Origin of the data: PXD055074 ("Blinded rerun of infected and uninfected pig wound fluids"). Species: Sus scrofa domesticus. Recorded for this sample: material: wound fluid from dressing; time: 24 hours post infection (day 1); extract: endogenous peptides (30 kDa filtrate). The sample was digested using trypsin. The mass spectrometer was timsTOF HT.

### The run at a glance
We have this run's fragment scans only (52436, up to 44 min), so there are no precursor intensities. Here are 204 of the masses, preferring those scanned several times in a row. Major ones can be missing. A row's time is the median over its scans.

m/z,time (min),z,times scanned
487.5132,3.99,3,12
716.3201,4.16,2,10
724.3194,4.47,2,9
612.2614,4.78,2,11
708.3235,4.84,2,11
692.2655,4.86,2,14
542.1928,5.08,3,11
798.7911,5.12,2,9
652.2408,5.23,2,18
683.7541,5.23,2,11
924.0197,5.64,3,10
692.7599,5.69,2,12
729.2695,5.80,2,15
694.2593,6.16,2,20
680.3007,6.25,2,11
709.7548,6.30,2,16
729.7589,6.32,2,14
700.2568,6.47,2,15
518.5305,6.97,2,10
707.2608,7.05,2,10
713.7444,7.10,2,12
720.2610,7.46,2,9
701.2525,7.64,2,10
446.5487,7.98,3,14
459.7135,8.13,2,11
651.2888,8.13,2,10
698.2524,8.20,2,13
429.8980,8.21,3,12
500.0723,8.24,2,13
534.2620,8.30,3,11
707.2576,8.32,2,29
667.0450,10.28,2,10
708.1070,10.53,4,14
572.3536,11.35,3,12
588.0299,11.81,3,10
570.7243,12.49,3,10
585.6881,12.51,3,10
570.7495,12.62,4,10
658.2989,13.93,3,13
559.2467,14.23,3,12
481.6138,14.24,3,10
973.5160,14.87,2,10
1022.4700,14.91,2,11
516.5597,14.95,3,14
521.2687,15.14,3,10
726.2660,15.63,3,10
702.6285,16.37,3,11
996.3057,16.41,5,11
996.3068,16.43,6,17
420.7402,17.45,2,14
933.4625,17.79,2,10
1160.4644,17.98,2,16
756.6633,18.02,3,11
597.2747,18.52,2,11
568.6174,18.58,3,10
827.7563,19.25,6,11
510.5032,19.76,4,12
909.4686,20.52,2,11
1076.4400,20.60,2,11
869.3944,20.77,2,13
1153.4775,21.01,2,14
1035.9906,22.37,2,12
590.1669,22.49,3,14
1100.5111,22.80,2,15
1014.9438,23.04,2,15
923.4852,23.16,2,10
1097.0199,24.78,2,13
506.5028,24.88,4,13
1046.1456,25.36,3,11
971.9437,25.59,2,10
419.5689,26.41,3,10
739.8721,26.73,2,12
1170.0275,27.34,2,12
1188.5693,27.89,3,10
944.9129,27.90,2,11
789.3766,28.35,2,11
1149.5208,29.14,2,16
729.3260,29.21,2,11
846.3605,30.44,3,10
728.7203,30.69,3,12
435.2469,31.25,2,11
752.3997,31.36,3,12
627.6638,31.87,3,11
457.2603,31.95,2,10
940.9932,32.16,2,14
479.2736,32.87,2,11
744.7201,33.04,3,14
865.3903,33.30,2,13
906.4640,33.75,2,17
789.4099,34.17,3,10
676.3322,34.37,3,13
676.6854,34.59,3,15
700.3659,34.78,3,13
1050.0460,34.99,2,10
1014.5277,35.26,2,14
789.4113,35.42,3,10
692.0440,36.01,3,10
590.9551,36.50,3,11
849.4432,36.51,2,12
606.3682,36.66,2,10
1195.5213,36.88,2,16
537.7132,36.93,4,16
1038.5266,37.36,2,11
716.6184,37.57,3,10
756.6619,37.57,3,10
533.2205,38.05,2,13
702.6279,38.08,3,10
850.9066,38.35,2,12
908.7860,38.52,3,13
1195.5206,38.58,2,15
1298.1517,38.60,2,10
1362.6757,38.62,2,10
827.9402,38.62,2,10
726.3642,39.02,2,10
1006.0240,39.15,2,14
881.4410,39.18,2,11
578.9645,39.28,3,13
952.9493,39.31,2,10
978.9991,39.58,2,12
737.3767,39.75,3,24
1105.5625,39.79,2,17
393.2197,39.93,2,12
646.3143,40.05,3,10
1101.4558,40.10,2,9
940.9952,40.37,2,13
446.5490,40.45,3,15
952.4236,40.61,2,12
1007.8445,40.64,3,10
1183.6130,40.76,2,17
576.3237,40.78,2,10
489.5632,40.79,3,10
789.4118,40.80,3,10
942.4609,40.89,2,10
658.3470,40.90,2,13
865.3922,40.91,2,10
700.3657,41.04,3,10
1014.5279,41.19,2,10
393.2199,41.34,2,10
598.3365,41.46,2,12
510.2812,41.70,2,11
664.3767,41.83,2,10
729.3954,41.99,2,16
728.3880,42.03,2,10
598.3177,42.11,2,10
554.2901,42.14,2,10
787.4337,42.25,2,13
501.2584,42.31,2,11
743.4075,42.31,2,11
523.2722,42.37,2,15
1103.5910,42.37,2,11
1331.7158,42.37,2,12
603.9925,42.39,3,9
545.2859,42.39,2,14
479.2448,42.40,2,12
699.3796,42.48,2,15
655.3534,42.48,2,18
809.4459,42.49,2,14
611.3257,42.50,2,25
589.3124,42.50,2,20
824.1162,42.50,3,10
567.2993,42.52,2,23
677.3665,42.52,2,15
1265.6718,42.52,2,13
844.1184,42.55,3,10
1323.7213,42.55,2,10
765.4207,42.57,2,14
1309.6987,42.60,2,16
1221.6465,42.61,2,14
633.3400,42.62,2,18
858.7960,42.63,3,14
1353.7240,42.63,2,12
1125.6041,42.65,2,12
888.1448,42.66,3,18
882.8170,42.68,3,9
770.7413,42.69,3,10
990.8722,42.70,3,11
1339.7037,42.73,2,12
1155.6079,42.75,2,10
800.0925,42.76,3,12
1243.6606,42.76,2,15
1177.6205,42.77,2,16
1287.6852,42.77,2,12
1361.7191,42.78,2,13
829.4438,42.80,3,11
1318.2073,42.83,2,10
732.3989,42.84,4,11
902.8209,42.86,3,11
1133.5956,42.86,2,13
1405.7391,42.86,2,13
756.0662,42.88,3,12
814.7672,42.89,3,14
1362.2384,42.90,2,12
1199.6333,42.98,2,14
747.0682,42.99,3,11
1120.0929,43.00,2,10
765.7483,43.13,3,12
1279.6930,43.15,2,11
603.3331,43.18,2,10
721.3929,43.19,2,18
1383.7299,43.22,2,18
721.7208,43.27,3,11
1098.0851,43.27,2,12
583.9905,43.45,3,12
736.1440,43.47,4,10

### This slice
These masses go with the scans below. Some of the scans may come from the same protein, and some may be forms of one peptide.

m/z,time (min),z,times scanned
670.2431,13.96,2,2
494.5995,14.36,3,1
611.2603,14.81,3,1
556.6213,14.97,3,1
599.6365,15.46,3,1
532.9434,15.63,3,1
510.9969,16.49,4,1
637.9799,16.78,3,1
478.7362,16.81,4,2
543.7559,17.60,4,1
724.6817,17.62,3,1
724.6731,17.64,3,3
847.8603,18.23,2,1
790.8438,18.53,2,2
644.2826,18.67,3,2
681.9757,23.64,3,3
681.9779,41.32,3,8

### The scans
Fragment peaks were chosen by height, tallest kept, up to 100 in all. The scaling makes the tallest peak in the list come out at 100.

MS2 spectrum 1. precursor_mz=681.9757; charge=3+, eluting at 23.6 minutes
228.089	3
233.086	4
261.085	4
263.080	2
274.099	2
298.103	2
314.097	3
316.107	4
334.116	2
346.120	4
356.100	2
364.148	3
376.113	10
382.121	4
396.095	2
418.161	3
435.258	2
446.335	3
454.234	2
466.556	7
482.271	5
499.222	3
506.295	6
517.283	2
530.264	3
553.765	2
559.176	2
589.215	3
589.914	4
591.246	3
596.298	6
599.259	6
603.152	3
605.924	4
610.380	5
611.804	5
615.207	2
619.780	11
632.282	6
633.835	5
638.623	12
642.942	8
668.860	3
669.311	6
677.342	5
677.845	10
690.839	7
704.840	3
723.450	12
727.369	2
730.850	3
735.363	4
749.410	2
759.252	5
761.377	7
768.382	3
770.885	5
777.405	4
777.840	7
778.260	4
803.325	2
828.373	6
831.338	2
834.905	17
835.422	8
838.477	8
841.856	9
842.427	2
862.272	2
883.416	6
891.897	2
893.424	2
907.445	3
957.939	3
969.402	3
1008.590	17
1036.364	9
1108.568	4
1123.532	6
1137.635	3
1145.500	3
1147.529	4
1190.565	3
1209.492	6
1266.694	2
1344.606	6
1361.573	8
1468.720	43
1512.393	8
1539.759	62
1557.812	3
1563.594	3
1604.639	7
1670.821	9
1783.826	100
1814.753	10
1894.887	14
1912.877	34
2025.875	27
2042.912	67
Ion assignments:
482.271	y(5)
723.450	y(7)
838.477	y(8)
1008.590	y(10)
1137.635	y(11)
633.835	y(12)++
677.342	y(13)++
1468.720	y(14)
1539.759	y(15)
834.905	y(16)++
1783.826	y(17)
1912.877	y(18)
376.113	b(3)
778.260	b(7)
761.377	y(15)-H2O++
883.416	y(17)-H2O++
1894.887	y(18)-H2O
Top candidate: MEDEADSEEGLDLKGGHVI (secure)
Protein: Fibrinogen alpha chain (A0A8D0SKY3)

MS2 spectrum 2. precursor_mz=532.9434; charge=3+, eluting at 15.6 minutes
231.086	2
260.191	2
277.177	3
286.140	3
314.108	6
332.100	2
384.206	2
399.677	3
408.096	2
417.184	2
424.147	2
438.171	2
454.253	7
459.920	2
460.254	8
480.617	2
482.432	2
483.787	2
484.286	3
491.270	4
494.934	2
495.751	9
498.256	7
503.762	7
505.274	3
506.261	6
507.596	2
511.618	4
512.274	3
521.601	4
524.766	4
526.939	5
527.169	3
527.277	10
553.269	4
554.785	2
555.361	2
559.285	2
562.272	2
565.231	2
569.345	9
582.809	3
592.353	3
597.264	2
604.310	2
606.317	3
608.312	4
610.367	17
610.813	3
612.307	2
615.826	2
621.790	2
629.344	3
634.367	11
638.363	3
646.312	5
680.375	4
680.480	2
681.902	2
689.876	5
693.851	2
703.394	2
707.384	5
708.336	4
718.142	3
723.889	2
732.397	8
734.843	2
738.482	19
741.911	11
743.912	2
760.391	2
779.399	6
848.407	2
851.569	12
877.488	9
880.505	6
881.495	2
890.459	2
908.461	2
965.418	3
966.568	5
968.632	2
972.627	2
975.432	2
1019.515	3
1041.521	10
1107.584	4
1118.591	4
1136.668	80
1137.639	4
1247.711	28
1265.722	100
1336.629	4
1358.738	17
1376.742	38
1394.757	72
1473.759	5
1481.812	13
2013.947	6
Ion assignments:
277.177	y(5)++
610.367	y(6)
966.568	y(9)
483.787	y(9)++
1136.668	y(11)
1265.722	y(12)
1394.757	y(13)
1481.812	y(14)
1247.711	y(12)-H2O
1376.742	y(13)-H2O
732.397	y(14)-H2O++
526.939	p-H2O+++
527.277	p-NH3+++
286.140	internal-GLD
Top candidate: DSEEGLDLKGGHVIK (probable)
Protein: Fibrinogen alpha chain (A0A8D0SKY3)

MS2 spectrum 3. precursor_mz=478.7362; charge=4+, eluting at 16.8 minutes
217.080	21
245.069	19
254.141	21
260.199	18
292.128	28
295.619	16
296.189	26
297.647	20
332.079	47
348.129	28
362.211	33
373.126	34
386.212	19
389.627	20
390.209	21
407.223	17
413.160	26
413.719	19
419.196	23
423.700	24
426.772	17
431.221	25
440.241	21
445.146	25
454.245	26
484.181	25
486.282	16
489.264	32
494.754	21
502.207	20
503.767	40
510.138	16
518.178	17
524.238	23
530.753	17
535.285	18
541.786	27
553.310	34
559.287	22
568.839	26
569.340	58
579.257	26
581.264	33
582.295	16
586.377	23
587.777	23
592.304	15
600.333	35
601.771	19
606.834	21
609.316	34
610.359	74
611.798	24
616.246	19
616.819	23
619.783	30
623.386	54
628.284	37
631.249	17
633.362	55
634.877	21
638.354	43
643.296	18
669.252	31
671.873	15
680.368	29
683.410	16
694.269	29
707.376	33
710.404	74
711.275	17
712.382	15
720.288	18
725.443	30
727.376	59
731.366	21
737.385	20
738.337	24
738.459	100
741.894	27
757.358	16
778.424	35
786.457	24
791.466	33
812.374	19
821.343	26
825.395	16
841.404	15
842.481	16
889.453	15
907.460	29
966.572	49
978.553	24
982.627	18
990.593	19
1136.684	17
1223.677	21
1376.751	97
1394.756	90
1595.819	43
Compared with scan 2, the neutral mass is about 315.11 Da heavier. Shared peaks include that scan's y(6), y(9), y(11) and y(13).
Ion assignments:
260.199	y(2)
610.359	y(6)
738.459	y(7)
966.572	y(9)
1136.684	y(11)
568.839	y(11)++
633.362	y(12)++
1394.756	y(13)
518.178	b(5)
1376.751	y(13)-H2O
217.080	a(2)
Top candidate: DEADSEEGLDLKGGHVIK (probable)
Protein: Fibrinogen alpha chain (A0A8D0SKY3)

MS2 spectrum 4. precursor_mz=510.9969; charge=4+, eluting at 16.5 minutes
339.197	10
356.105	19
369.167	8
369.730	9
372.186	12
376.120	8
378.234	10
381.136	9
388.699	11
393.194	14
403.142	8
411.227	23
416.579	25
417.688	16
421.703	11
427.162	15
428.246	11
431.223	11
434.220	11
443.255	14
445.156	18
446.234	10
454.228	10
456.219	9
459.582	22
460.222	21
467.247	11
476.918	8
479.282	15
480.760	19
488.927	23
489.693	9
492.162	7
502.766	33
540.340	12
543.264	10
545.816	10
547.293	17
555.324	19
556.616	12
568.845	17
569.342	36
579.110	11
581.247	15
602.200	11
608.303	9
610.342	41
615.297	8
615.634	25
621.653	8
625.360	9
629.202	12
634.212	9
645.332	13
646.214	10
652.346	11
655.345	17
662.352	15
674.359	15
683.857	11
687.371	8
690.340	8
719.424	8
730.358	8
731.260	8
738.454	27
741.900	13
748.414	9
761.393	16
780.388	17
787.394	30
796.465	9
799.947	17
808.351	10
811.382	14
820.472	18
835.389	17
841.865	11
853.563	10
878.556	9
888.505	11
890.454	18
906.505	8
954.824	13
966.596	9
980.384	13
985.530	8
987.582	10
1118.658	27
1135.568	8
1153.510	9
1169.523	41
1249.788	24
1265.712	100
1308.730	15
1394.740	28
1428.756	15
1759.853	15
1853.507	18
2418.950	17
Relative to scan 3, the neutral mass is about 129.04 Da heavier. Recurring here: scan 3's y(7), y(11)++ and y(13). Shifted by that mass: scan 3's y(11) to 1265.712 (y(12) here).
Ion assignments:
738.454	y(7)
369.730	y(7)++
540.340	y(10)++
568.845	y(11)++
1265.712	y(12)
1394.740	y(13)
556.616	y(16)+++
445.156	b(4)
841.865	b(16)++
1118.658	y(11)-H2O
890.454	y(17)-NH3++
356.105	b(3)-H2O
629.202	b(6)-H2O
403.142	internal-EADS
Top candidate: EDEADSEEGLDLKGGHVIK (favoured)
Protein: Fibrinogen alpha chain (A0A8D0SKY3), if the peptide is right

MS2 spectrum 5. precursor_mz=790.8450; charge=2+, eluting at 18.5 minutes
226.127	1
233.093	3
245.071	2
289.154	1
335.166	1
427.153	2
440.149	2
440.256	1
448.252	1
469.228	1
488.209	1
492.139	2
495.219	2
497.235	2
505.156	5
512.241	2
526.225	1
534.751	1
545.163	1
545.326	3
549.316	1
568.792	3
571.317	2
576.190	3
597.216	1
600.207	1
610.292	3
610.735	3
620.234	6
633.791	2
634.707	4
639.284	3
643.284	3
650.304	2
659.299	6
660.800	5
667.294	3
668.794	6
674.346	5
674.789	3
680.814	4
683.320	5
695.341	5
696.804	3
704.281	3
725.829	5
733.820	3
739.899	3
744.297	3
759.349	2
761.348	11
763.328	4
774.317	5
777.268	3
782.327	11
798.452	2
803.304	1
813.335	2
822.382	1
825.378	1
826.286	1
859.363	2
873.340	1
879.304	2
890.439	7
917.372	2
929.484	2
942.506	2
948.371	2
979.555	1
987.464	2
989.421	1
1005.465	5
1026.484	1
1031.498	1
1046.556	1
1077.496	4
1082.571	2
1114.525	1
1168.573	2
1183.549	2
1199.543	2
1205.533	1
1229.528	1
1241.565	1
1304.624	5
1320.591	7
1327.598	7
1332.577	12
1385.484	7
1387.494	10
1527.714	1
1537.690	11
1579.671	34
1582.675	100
Ion assignments:
545.326	y(5)
890.439	y(8)
1005.465	y(9)
1205.533	y(11)
1320.591	y(12)
660.800	y(12)++
505.156	b(4)
576.190	b(5)
987.464	y(9)-H2O
233.093	a(2)
782.327	p-NH3++
Top candidate: MEDEADSEEGLDLK (probable)
Protein: Fibrinogen alpha chain (A0A8D0SKY3)

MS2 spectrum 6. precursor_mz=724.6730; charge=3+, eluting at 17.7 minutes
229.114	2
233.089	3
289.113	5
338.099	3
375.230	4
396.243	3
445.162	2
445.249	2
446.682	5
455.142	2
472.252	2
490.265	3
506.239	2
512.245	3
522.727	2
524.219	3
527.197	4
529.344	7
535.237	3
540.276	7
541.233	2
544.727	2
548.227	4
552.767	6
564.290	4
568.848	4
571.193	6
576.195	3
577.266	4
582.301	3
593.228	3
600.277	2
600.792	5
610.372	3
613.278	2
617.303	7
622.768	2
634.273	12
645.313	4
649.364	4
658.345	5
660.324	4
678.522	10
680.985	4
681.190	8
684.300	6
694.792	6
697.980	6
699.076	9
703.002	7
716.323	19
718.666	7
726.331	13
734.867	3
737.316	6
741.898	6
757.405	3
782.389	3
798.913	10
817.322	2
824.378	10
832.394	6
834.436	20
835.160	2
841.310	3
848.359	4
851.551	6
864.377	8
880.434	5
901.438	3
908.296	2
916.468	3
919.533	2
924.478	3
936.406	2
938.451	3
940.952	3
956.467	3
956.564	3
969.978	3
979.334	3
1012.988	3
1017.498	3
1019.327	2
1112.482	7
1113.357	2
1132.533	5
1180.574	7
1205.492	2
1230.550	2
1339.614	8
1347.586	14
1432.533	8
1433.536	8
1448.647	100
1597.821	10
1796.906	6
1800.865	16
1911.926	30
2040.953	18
Against scan 1, this peptide measures about 128.09 Da heavier. Shifted by that mass: that scan's y(5) to 610.372 (y(6) here), y(7) to 851.551 (y(8) here), y(17) to 1911.926 (y(18) here), y(18) to 2040.953 (y(19) here).
Ion assignments:
610.372	y(6)
851.551	y(8)
568.848	y(11)++
798.913	y(15)++
834.436	y(16)++
1796.906	y(17)
1911.926	y(18)
956.467	y(18)++
2040.953	y(19)
576.195	b(5)
718.666	p-H2O+++
Top candidate: MEDEADSEEGLDLKGGHVIK (probable)
Protein: Fibrinogen alpha chain (A0A8D0SKY3)

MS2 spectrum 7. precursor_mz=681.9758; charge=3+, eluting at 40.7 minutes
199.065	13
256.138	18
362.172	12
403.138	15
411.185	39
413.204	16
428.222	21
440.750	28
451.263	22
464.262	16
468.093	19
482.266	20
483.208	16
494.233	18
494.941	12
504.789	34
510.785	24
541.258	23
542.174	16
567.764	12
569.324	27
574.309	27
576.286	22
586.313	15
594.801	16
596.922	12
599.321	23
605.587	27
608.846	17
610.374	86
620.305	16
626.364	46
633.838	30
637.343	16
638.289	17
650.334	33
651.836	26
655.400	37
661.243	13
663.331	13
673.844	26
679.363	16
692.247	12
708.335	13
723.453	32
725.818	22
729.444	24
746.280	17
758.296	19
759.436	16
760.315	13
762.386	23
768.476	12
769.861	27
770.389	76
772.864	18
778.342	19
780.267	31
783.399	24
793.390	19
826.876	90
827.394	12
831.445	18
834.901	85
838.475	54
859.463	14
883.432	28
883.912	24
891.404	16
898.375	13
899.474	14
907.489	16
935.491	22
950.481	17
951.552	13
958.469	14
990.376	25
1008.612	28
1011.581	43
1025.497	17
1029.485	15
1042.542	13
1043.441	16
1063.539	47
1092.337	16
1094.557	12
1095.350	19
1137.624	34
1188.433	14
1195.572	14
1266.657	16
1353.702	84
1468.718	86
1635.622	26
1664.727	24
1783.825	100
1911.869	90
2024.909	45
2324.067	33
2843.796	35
Same precursor as scan 1, but 17 min later. Shared peaks include scan 1's y(5), y(7), y(8), y(11), y(12)++, y(14), y(16)++ and y(17).
Ion assignments:
482.266	y(5)
610.374	y(6)
723.453	y(7)
838.475	y(8)
951.552	y(9)
504.789	y(10)++
1137.624	y(11)
569.324	y(11)++
1266.657	y(12)
633.838	y(12)++
1353.702	y(13)
1468.718	y(14)
770.389	y(15)++
834.901	y(16)++
1783.825	y(17)
883.432	y(17)-H2O++
883.912	y(17)-NH3++
1188.433	b(11)-H2O
898.375	b(17)-H2O++
Top candidate: MEDEADSEEGLDLKGGHVI (secure)
Protein: Fibrinogen alpha chain (A0A8D0SKY3)

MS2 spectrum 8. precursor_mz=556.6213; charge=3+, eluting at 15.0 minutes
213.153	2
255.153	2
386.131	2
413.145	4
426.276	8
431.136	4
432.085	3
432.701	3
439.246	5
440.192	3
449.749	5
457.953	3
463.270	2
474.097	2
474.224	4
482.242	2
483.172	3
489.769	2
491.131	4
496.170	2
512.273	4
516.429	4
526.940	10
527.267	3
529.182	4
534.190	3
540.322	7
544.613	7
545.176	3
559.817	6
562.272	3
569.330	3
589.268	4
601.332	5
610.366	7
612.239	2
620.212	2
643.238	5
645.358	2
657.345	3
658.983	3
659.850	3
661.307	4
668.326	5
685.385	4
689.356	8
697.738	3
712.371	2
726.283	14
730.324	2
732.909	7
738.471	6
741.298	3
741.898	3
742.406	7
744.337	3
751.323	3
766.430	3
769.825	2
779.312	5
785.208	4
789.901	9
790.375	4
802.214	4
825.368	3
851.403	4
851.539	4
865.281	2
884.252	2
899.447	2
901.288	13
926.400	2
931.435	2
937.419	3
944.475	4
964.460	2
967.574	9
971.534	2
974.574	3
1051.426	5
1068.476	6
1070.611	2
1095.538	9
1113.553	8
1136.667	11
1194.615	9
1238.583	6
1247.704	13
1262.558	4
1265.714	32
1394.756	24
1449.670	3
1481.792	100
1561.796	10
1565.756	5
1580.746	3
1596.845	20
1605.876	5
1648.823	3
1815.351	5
Compared with scan 2, the neutral mass is about 71.03 Da heavier. Shared peaks include that scan's y(6), y(11), y(12), y(13) and y(14).
Ion assignments:
610.366	y(6)
738.471	y(7)
851.539	y(8)
426.276	y(8)++
540.322	y(10)++
1136.667	y(11)
1265.714	y(12)
1394.756	y(13)
1481.792	y(14)
1596.845	y(15)
1247.704	y(12)-H2O
789.901	y(15)-H2O++
Top candidate: ADSEEGLDLKGGHVIK (secure)
Protein: Fibrinogen alpha chain (A0A8D0SKY3)

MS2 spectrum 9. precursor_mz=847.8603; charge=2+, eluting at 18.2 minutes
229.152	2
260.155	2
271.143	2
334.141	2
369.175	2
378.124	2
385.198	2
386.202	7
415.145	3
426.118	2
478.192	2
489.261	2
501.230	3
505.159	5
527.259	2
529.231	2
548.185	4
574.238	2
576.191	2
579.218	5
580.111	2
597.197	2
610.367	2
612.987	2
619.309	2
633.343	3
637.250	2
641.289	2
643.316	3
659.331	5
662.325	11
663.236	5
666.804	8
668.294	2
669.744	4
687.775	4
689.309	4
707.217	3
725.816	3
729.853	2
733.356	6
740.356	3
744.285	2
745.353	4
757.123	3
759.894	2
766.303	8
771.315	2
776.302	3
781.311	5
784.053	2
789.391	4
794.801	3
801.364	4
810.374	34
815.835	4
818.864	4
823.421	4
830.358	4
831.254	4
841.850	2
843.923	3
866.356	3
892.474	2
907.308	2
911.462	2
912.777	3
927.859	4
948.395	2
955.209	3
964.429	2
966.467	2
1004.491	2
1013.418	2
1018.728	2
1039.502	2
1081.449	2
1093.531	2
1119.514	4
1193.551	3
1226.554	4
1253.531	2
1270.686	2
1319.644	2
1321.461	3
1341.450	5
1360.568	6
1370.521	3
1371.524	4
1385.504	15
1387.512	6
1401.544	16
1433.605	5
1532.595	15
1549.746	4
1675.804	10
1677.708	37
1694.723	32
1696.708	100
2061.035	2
Relative to scan 5, the neutral mass is about 114.03 Da heavier. Recurring here: scan 5's b(4) and b(5). Shifted by that mass: scan 5's y(8) to 1004.491 (y(10) here), y(9) to 1119.514 (y(11) here).
Ion assignments:
489.261	y(5)
1004.491	y(10)
1119.514	y(11)
505.159	b(4)
576.191	b(5)
907.308	b(8)
1321.461	b(12)
386.202	y(8)-NH3++
Top candidate: MEDEADSEEGLDLKGG (favoured)
Protein: Fibrinogen alpha chain (A0A8D0SKY3), if the peptide is right

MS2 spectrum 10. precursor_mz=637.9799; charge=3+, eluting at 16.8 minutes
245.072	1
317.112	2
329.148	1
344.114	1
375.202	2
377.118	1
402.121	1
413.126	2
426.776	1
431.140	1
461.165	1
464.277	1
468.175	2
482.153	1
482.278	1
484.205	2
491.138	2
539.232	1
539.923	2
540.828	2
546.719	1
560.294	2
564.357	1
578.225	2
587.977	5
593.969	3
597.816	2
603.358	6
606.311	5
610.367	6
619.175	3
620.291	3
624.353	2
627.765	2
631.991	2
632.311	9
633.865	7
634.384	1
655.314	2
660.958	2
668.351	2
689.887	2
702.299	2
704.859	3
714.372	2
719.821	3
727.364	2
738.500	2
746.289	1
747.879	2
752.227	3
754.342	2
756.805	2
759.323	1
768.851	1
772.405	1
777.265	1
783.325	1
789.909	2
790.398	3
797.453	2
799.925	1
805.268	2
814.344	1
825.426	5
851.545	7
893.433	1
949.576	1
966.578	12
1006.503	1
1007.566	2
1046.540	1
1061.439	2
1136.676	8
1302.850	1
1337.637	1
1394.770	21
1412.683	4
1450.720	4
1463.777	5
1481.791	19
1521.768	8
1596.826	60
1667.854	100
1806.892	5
The same neutral mass as scan 3, at another charge and at about the same time. The peaks in common include that scan's y(6), y(9), y(11) and y(13).
Ion assignments:
610.367	y(6)
851.545	y(8)
966.578	y(9)
1136.676	y(11)
1394.770	y(13)
1481.791	y(14)
1596.826	y(15)
1667.854	y(16)
431.140	b(4)
624.353	y(12)-H2O++
1463.777	y(14)-H2O
789.909	y(15)-H2O++
790.398	y(15)-NH3++
825.426	y(16)-H2O++
413.126	b(4)-H2O
632.311	p-NH3+++
Top candidate: DEADSEEGLDLKGGHVIK (probable)
Protein: Fibrinogen alpha chain (A0A8D0SKY3)

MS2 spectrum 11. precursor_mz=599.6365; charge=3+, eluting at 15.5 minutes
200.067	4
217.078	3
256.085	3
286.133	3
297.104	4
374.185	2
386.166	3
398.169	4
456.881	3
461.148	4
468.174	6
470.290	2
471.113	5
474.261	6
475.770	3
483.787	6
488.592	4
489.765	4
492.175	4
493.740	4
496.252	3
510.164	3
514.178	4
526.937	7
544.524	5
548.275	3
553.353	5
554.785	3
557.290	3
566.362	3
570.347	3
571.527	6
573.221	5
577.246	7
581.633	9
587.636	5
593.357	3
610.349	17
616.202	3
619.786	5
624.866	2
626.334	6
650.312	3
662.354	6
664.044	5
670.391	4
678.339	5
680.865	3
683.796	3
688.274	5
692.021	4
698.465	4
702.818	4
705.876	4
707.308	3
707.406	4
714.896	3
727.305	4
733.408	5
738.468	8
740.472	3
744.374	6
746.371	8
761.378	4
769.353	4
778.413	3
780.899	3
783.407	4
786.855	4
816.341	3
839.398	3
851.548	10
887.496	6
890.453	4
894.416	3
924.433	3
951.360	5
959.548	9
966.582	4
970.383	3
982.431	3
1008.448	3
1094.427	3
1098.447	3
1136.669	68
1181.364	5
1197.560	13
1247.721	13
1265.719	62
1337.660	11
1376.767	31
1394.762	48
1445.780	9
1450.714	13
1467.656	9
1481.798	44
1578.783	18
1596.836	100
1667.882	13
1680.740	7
Relative to scan 3, the neutral mass is about 115.03 Da lighter. The peaks in common include scan 3's y(7), y(9), y(11) and y(13).
Ion assignments:
553.353	y(5)
738.468	y(7)
851.548	y(8)
966.582	y(9)
483.787	y(9)++
1136.669	y(11)
1265.719	y(12)
1394.762	y(13)
1481.798	y(14)
1596.836	y(15)
1667.882	y(16)
769.353	b(15)++
1247.721	y(12)-H2O
1376.767	y(13)-H2O
1578.783	y(15)-H2O
514.178	b(5)-H2O
Top candidate: EADSEEGLDLKGGHVIK (secure)
Protein: Fibrinogen alpha chain (A0A8D0SKY3)

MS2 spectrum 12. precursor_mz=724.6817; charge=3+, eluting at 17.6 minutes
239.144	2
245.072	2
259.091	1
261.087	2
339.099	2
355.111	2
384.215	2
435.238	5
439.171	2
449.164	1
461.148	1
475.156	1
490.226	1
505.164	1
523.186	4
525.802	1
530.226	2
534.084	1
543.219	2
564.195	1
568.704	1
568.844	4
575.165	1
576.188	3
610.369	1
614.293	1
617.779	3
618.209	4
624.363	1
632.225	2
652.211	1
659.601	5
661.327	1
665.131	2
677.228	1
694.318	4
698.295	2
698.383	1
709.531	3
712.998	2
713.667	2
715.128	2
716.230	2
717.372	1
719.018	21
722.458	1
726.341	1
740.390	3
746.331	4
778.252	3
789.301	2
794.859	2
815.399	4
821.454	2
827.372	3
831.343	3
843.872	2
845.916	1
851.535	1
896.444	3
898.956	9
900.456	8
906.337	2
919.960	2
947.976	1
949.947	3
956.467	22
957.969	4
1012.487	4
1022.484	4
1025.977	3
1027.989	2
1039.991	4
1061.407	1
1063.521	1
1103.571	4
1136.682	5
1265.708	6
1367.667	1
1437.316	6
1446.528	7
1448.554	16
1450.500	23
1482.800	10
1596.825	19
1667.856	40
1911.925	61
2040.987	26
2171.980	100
Same precursor as scan 6 and at about the same time. Recurring here: scan 6's b(5), y(6), y(8), y(11)++, y(18), y(18)++ and y(19).
Ion assignments:
610.369	y(6)
851.535	y(8)
1136.682	y(11)
568.844	y(11)++
1265.708	y(12)
1596.825	y(15)
1667.856	y(16)
898.956	y(17)++
1911.925	y(18)
956.467	y(18)++
2040.987	y(19)
261.087	b(2)
505.164	b(4)
576.188	b(5)
778.252	b(7)
624.363	y(12)-H2O++
1012.487	y(19)-NH3++
461.148	internal-DSEE
Top candidate: MEDEADSEEGLDLKGGHVIK (probable)
Protein: Fibrinogen alpha chain (A0A8D0SKY3)

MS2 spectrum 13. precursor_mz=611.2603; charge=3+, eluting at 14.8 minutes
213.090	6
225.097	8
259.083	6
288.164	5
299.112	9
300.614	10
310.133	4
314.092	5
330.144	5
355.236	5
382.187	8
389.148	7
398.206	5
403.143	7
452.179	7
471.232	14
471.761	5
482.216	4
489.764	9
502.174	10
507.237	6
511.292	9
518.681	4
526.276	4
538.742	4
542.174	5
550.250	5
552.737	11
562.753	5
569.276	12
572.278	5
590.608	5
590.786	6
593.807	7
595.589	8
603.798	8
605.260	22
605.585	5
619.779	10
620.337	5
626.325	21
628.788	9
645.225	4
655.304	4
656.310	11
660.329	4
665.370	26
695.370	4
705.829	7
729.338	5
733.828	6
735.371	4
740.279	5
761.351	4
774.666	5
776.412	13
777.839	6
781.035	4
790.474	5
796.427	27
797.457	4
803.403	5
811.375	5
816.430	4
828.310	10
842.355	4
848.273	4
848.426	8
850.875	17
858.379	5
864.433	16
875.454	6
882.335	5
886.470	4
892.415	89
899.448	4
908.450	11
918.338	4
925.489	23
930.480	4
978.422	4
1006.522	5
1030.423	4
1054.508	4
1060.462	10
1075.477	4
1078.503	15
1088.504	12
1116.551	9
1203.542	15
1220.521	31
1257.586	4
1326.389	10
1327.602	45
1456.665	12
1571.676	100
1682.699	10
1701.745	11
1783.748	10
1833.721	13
Compared with scan 1, the neutral mass is about 212.15 Da lighter. Shifted by that mass: scan 1's y(7) to 511.292 (y(5) here), y(8) to 626.325 (y(6) here), y(10) to 796.427 (y(8) here), y(11) to 925.489 (y(9) here), y(15) to 1327.602 (y(13) here).
Ion assignments:
511.292	y(5)
626.325	y(6)
796.427	y(8)
925.489	y(9)
1054.508	y(10)
628.788	y(12)++
1327.602	y(13)
1456.665	y(14)
1571.676	y(15)
850.875	y(16)++
908.450	y(9)-NH3
619.779	y(12)-H2O++
655.304	y(13)-H2O++
777.839	y(15)-NH3++
1682.699	y(16)-H2O
842.355	y(16)-NH3++
605.260	p-H2O+++
605.585	p-NH3+++
403.143	internal-EADS
Top candidate: MEDEADSEEGLDLKGGH (secure)
Protein: Fibrinogen alpha chain (A0A8D0SKY3)

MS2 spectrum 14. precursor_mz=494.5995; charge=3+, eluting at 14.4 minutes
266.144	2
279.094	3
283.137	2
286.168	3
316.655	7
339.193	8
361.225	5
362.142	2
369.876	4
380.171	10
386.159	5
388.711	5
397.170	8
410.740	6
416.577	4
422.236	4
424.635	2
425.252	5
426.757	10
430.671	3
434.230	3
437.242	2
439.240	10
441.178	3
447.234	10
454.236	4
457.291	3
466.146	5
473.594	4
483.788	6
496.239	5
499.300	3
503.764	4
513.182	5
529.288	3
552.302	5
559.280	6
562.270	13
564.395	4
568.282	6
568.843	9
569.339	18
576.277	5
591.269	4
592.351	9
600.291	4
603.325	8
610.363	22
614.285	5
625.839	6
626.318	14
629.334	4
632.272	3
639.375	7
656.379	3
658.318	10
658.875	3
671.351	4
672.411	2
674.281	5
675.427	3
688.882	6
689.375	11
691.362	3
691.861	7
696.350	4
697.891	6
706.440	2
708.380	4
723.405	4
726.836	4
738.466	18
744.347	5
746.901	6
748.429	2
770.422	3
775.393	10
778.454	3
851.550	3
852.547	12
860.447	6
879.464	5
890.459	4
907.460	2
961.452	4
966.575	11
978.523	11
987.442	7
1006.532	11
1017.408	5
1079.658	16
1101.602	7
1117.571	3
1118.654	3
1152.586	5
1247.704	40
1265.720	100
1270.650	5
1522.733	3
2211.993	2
Relative to scan 2, this peptide measures about 115.03 Da lighter. Recurring here: scan 2's y(6), y(9), y(9)++ and y(12).
Ion assignments:
610.363	y(6)
738.466	y(7)
851.550	y(8)
966.575	y(9)
483.788	y(9)++
1079.658	y(10)
568.843	y(11)++
1265.720	y(12)
697.891	y(13)++
744.347	b(7)
562.270	b(11)++
361.225	y(7)-NH3++
1118.654	y(11)-H2O
1247.704	y(12)-H2O
688.882	y(13)-H2O++
689.375	y(13)-NH3++
Top candidate: SEEGLDLKGGHVIK (secure)
Protein: Fibrinogen alpha chain (A0A8D0SKY3)

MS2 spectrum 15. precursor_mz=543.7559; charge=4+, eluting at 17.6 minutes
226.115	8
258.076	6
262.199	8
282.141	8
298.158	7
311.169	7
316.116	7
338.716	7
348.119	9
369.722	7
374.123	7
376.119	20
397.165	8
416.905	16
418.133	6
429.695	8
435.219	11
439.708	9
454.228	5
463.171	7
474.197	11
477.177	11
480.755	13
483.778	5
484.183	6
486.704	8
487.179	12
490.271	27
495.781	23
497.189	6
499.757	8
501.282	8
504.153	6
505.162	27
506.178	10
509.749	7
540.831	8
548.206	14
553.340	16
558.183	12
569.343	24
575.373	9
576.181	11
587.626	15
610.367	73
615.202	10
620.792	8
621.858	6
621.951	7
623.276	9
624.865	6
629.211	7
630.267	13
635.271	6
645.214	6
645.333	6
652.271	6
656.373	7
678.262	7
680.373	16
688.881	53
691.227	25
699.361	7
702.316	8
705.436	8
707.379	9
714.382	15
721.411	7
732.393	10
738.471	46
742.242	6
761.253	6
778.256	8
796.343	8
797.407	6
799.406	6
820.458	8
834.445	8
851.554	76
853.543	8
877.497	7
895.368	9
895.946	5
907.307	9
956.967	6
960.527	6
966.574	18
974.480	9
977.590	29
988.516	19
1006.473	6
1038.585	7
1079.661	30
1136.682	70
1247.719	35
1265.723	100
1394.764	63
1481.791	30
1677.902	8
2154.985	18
Same neutral mass as scan 6, at another charge and at about the same time. Shared peaks include scan 6's y(6), y(8) and y(16)++.
Ion assignments:
553.340	y(5)
610.367	y(6)
738.471	y(7)
851.554	y(8)
966.574	y(9)
1079.661	y(10)
1136.682	y(11)
1265.723	y(12)
1394.764	y(13)
1481.791	y(14)
834.445	y(16)++
376.119	b(3)
505.162	b(4)
691.227	b(6)
778.256	b(7)
907.307	b(8)
1247.719	y(12)-H2O
688.881	y(13)-H2O++
732.393	y(14)-H2O++
558.183	b(5)-H2O
348.119	a(3)
316.116	internal-DEA
374.123	internal-EDE
Top candidate: MEDEADSEEGLDLKGGHVIK (secure)
Protein: Fibrinogen alpha chain (A0A8D0SKY3)

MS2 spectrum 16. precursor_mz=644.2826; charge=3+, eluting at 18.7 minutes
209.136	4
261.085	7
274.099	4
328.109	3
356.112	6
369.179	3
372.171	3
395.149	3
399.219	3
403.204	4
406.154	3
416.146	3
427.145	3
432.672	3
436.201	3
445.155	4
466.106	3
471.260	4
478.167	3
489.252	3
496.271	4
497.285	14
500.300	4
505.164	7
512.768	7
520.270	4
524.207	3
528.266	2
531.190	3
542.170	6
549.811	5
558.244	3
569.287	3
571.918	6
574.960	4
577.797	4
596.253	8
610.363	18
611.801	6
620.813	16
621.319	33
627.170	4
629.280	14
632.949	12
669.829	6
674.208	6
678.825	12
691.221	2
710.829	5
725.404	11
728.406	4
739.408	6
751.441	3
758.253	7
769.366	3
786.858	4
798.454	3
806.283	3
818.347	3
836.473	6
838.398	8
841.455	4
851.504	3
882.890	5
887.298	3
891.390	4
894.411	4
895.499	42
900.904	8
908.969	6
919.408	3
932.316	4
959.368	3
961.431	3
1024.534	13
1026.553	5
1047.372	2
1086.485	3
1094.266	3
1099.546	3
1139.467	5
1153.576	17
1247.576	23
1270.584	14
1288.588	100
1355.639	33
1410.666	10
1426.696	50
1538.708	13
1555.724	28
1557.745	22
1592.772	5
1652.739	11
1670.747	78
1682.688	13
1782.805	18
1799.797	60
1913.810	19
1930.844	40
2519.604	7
Against scan 13, the neutral mass is about 99.07 Da heavier. Moved by the same mass: that scan's y(5) to 610.363 (y(6) here), y(6) to 725.404 (y(7) here), y(8) to 895.499 (y(9) here), y(9) to 1024.534 (y(10) here), y(10) to 1153.576 (y(11) here).
Ion assignments:
497.285	y(5)
610.363	y(6)
725.404	y(7)
895.499	y(9)
1024.534	y(10)
512.768	y(10)++
1153.576	y(11)
620.813	y(12)++
1355.639	y(13)
1426.696	y(14)
1555.724	y(15)
1670.747	y(16)
1799.797	y(17)
505.164	b(4)
691.221	b(6)
611.801	y(12)-H2O++
1538.708	y(15)-NH3
769.366	y(15)-H2O++
1652.739	y(16)-H2O
891.390	y(17)-H2O++
1930.844	p
445.155	internal-EDEA
Top candidate: MEDEADSEEGLDLKGGHV (secure)
Protein: Fibrinogen alpha chain (A0A8D0SKY3)

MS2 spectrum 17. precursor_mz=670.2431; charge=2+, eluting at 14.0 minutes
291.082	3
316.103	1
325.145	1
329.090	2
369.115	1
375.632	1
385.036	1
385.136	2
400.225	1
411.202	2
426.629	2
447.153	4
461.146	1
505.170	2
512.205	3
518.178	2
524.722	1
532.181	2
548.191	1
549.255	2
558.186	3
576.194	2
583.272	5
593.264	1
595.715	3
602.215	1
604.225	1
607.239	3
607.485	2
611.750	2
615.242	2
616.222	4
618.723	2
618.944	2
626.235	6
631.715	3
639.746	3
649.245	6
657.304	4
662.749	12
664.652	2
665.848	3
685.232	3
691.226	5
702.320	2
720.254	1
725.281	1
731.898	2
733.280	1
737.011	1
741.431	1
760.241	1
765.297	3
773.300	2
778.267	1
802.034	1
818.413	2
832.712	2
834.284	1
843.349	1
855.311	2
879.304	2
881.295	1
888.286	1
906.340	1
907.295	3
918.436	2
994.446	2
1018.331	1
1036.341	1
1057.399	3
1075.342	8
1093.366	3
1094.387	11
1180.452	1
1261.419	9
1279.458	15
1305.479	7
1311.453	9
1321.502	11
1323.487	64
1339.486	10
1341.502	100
Compared with scan 15, this peptide measures about 832.52 Da lighter. Shared peaks include that scan's b(6), b(7) and b(8).
Ion assignments:
576.194	b(5)
691.226	b(6)
778.267	b(7)
907.295	b(8)
1036.341	b(9)
1093.366	b(10)
558.186	b(5)-H2O
760.241	b(7)-H2O
1018.331	b(9)-H2O
1075.342	b(10)-H2O
879.304	a(8)
1339.486	p
Top candidate: MEDEADSEEGLD (favoured)
Protein: Fibrinogen alpha chain (A0A8D0SKY3), if the peptide is right

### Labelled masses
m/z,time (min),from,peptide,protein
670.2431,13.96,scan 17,MEDEADSEEGLD (uncertain),"Fibrinogen alpha chain (A0A8D0SKY3), if the peptide is right"
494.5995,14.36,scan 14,SEEGLDLKGGHVIK,Fibrinogen alpha chain (A0A8D0SKY3)
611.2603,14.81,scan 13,MEDEADSEEGLDLKGGH,Fibrinogen alpha chain (A0A8D0SKY3)
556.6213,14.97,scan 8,ADSEEGLDLKGGHVIK,Fibrinogen alpha chain (A0A8D0SKY3)
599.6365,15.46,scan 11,EADSEEGLDLKGGHVIK,Fibrinogen alpha chain (A0A8D0SKY3)
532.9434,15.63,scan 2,DSEEGLDLKGGHVIK,Fibrinogen alpha chain (A0A8D0SKY3)
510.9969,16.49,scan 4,EDEADSEEGLDLKGGHVIK (uncertain),"Fibrinogen alpha chain (A0A8D0SKY3), if the peptide is right"
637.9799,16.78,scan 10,DEADSEEGLDLKGGHVIK,Fibrinogen alpha chain (A0A8D0SKY3)
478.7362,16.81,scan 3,DEADSEEGLDLKGGHVIK,Fibrinogen alpha chain (A0A8D0SKY3)
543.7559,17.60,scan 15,MEDEADSEEGLDLKGGHVIK,Fibrinogen alpha chain (A0A8D0SKY3)
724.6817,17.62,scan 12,MEDEADSEEGLDLKGGHVIK,Fibrinogen alpha chain (A0A8D0SKY3)
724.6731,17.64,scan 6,MEDEADSEEGLDLKGGHVIK,Fibrinogen alpha chain (A0A8D0SKY3)
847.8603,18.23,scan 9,MEDEADSEEGLDLKGG (uncertain),"Fibrinogen alpha chain (A0A8D0SKY3), if the peptide is right"
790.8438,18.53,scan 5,MEDEADSEEGLDLK,Fibrinogen alpha chain (A0A8D0SKY3)
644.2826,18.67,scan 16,MEDEADSEEGLDLKGGHV,Fibrinogen alpha chain (A0A8D0SKY3)
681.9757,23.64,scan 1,MEDEADSEEGLDLKGGHVI,Fibrinogen alpha chain (A0A8D0SKY3)
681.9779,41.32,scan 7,MEDEADSEEGLDLKGGHVI,Fibrinogen alpha chain (A0A8D0SKY3)

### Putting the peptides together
- Scans 1, 2, 3, 5, 6, 7, 8, 10, 11, 12, 13, 14, 15 and 16: 10 peptides of Fibrinogen alpha chain (A0A8D0SKY3). These scans cover residues 614-633 of its 879 residues. Scans 4, 9 and 17 may belong here too.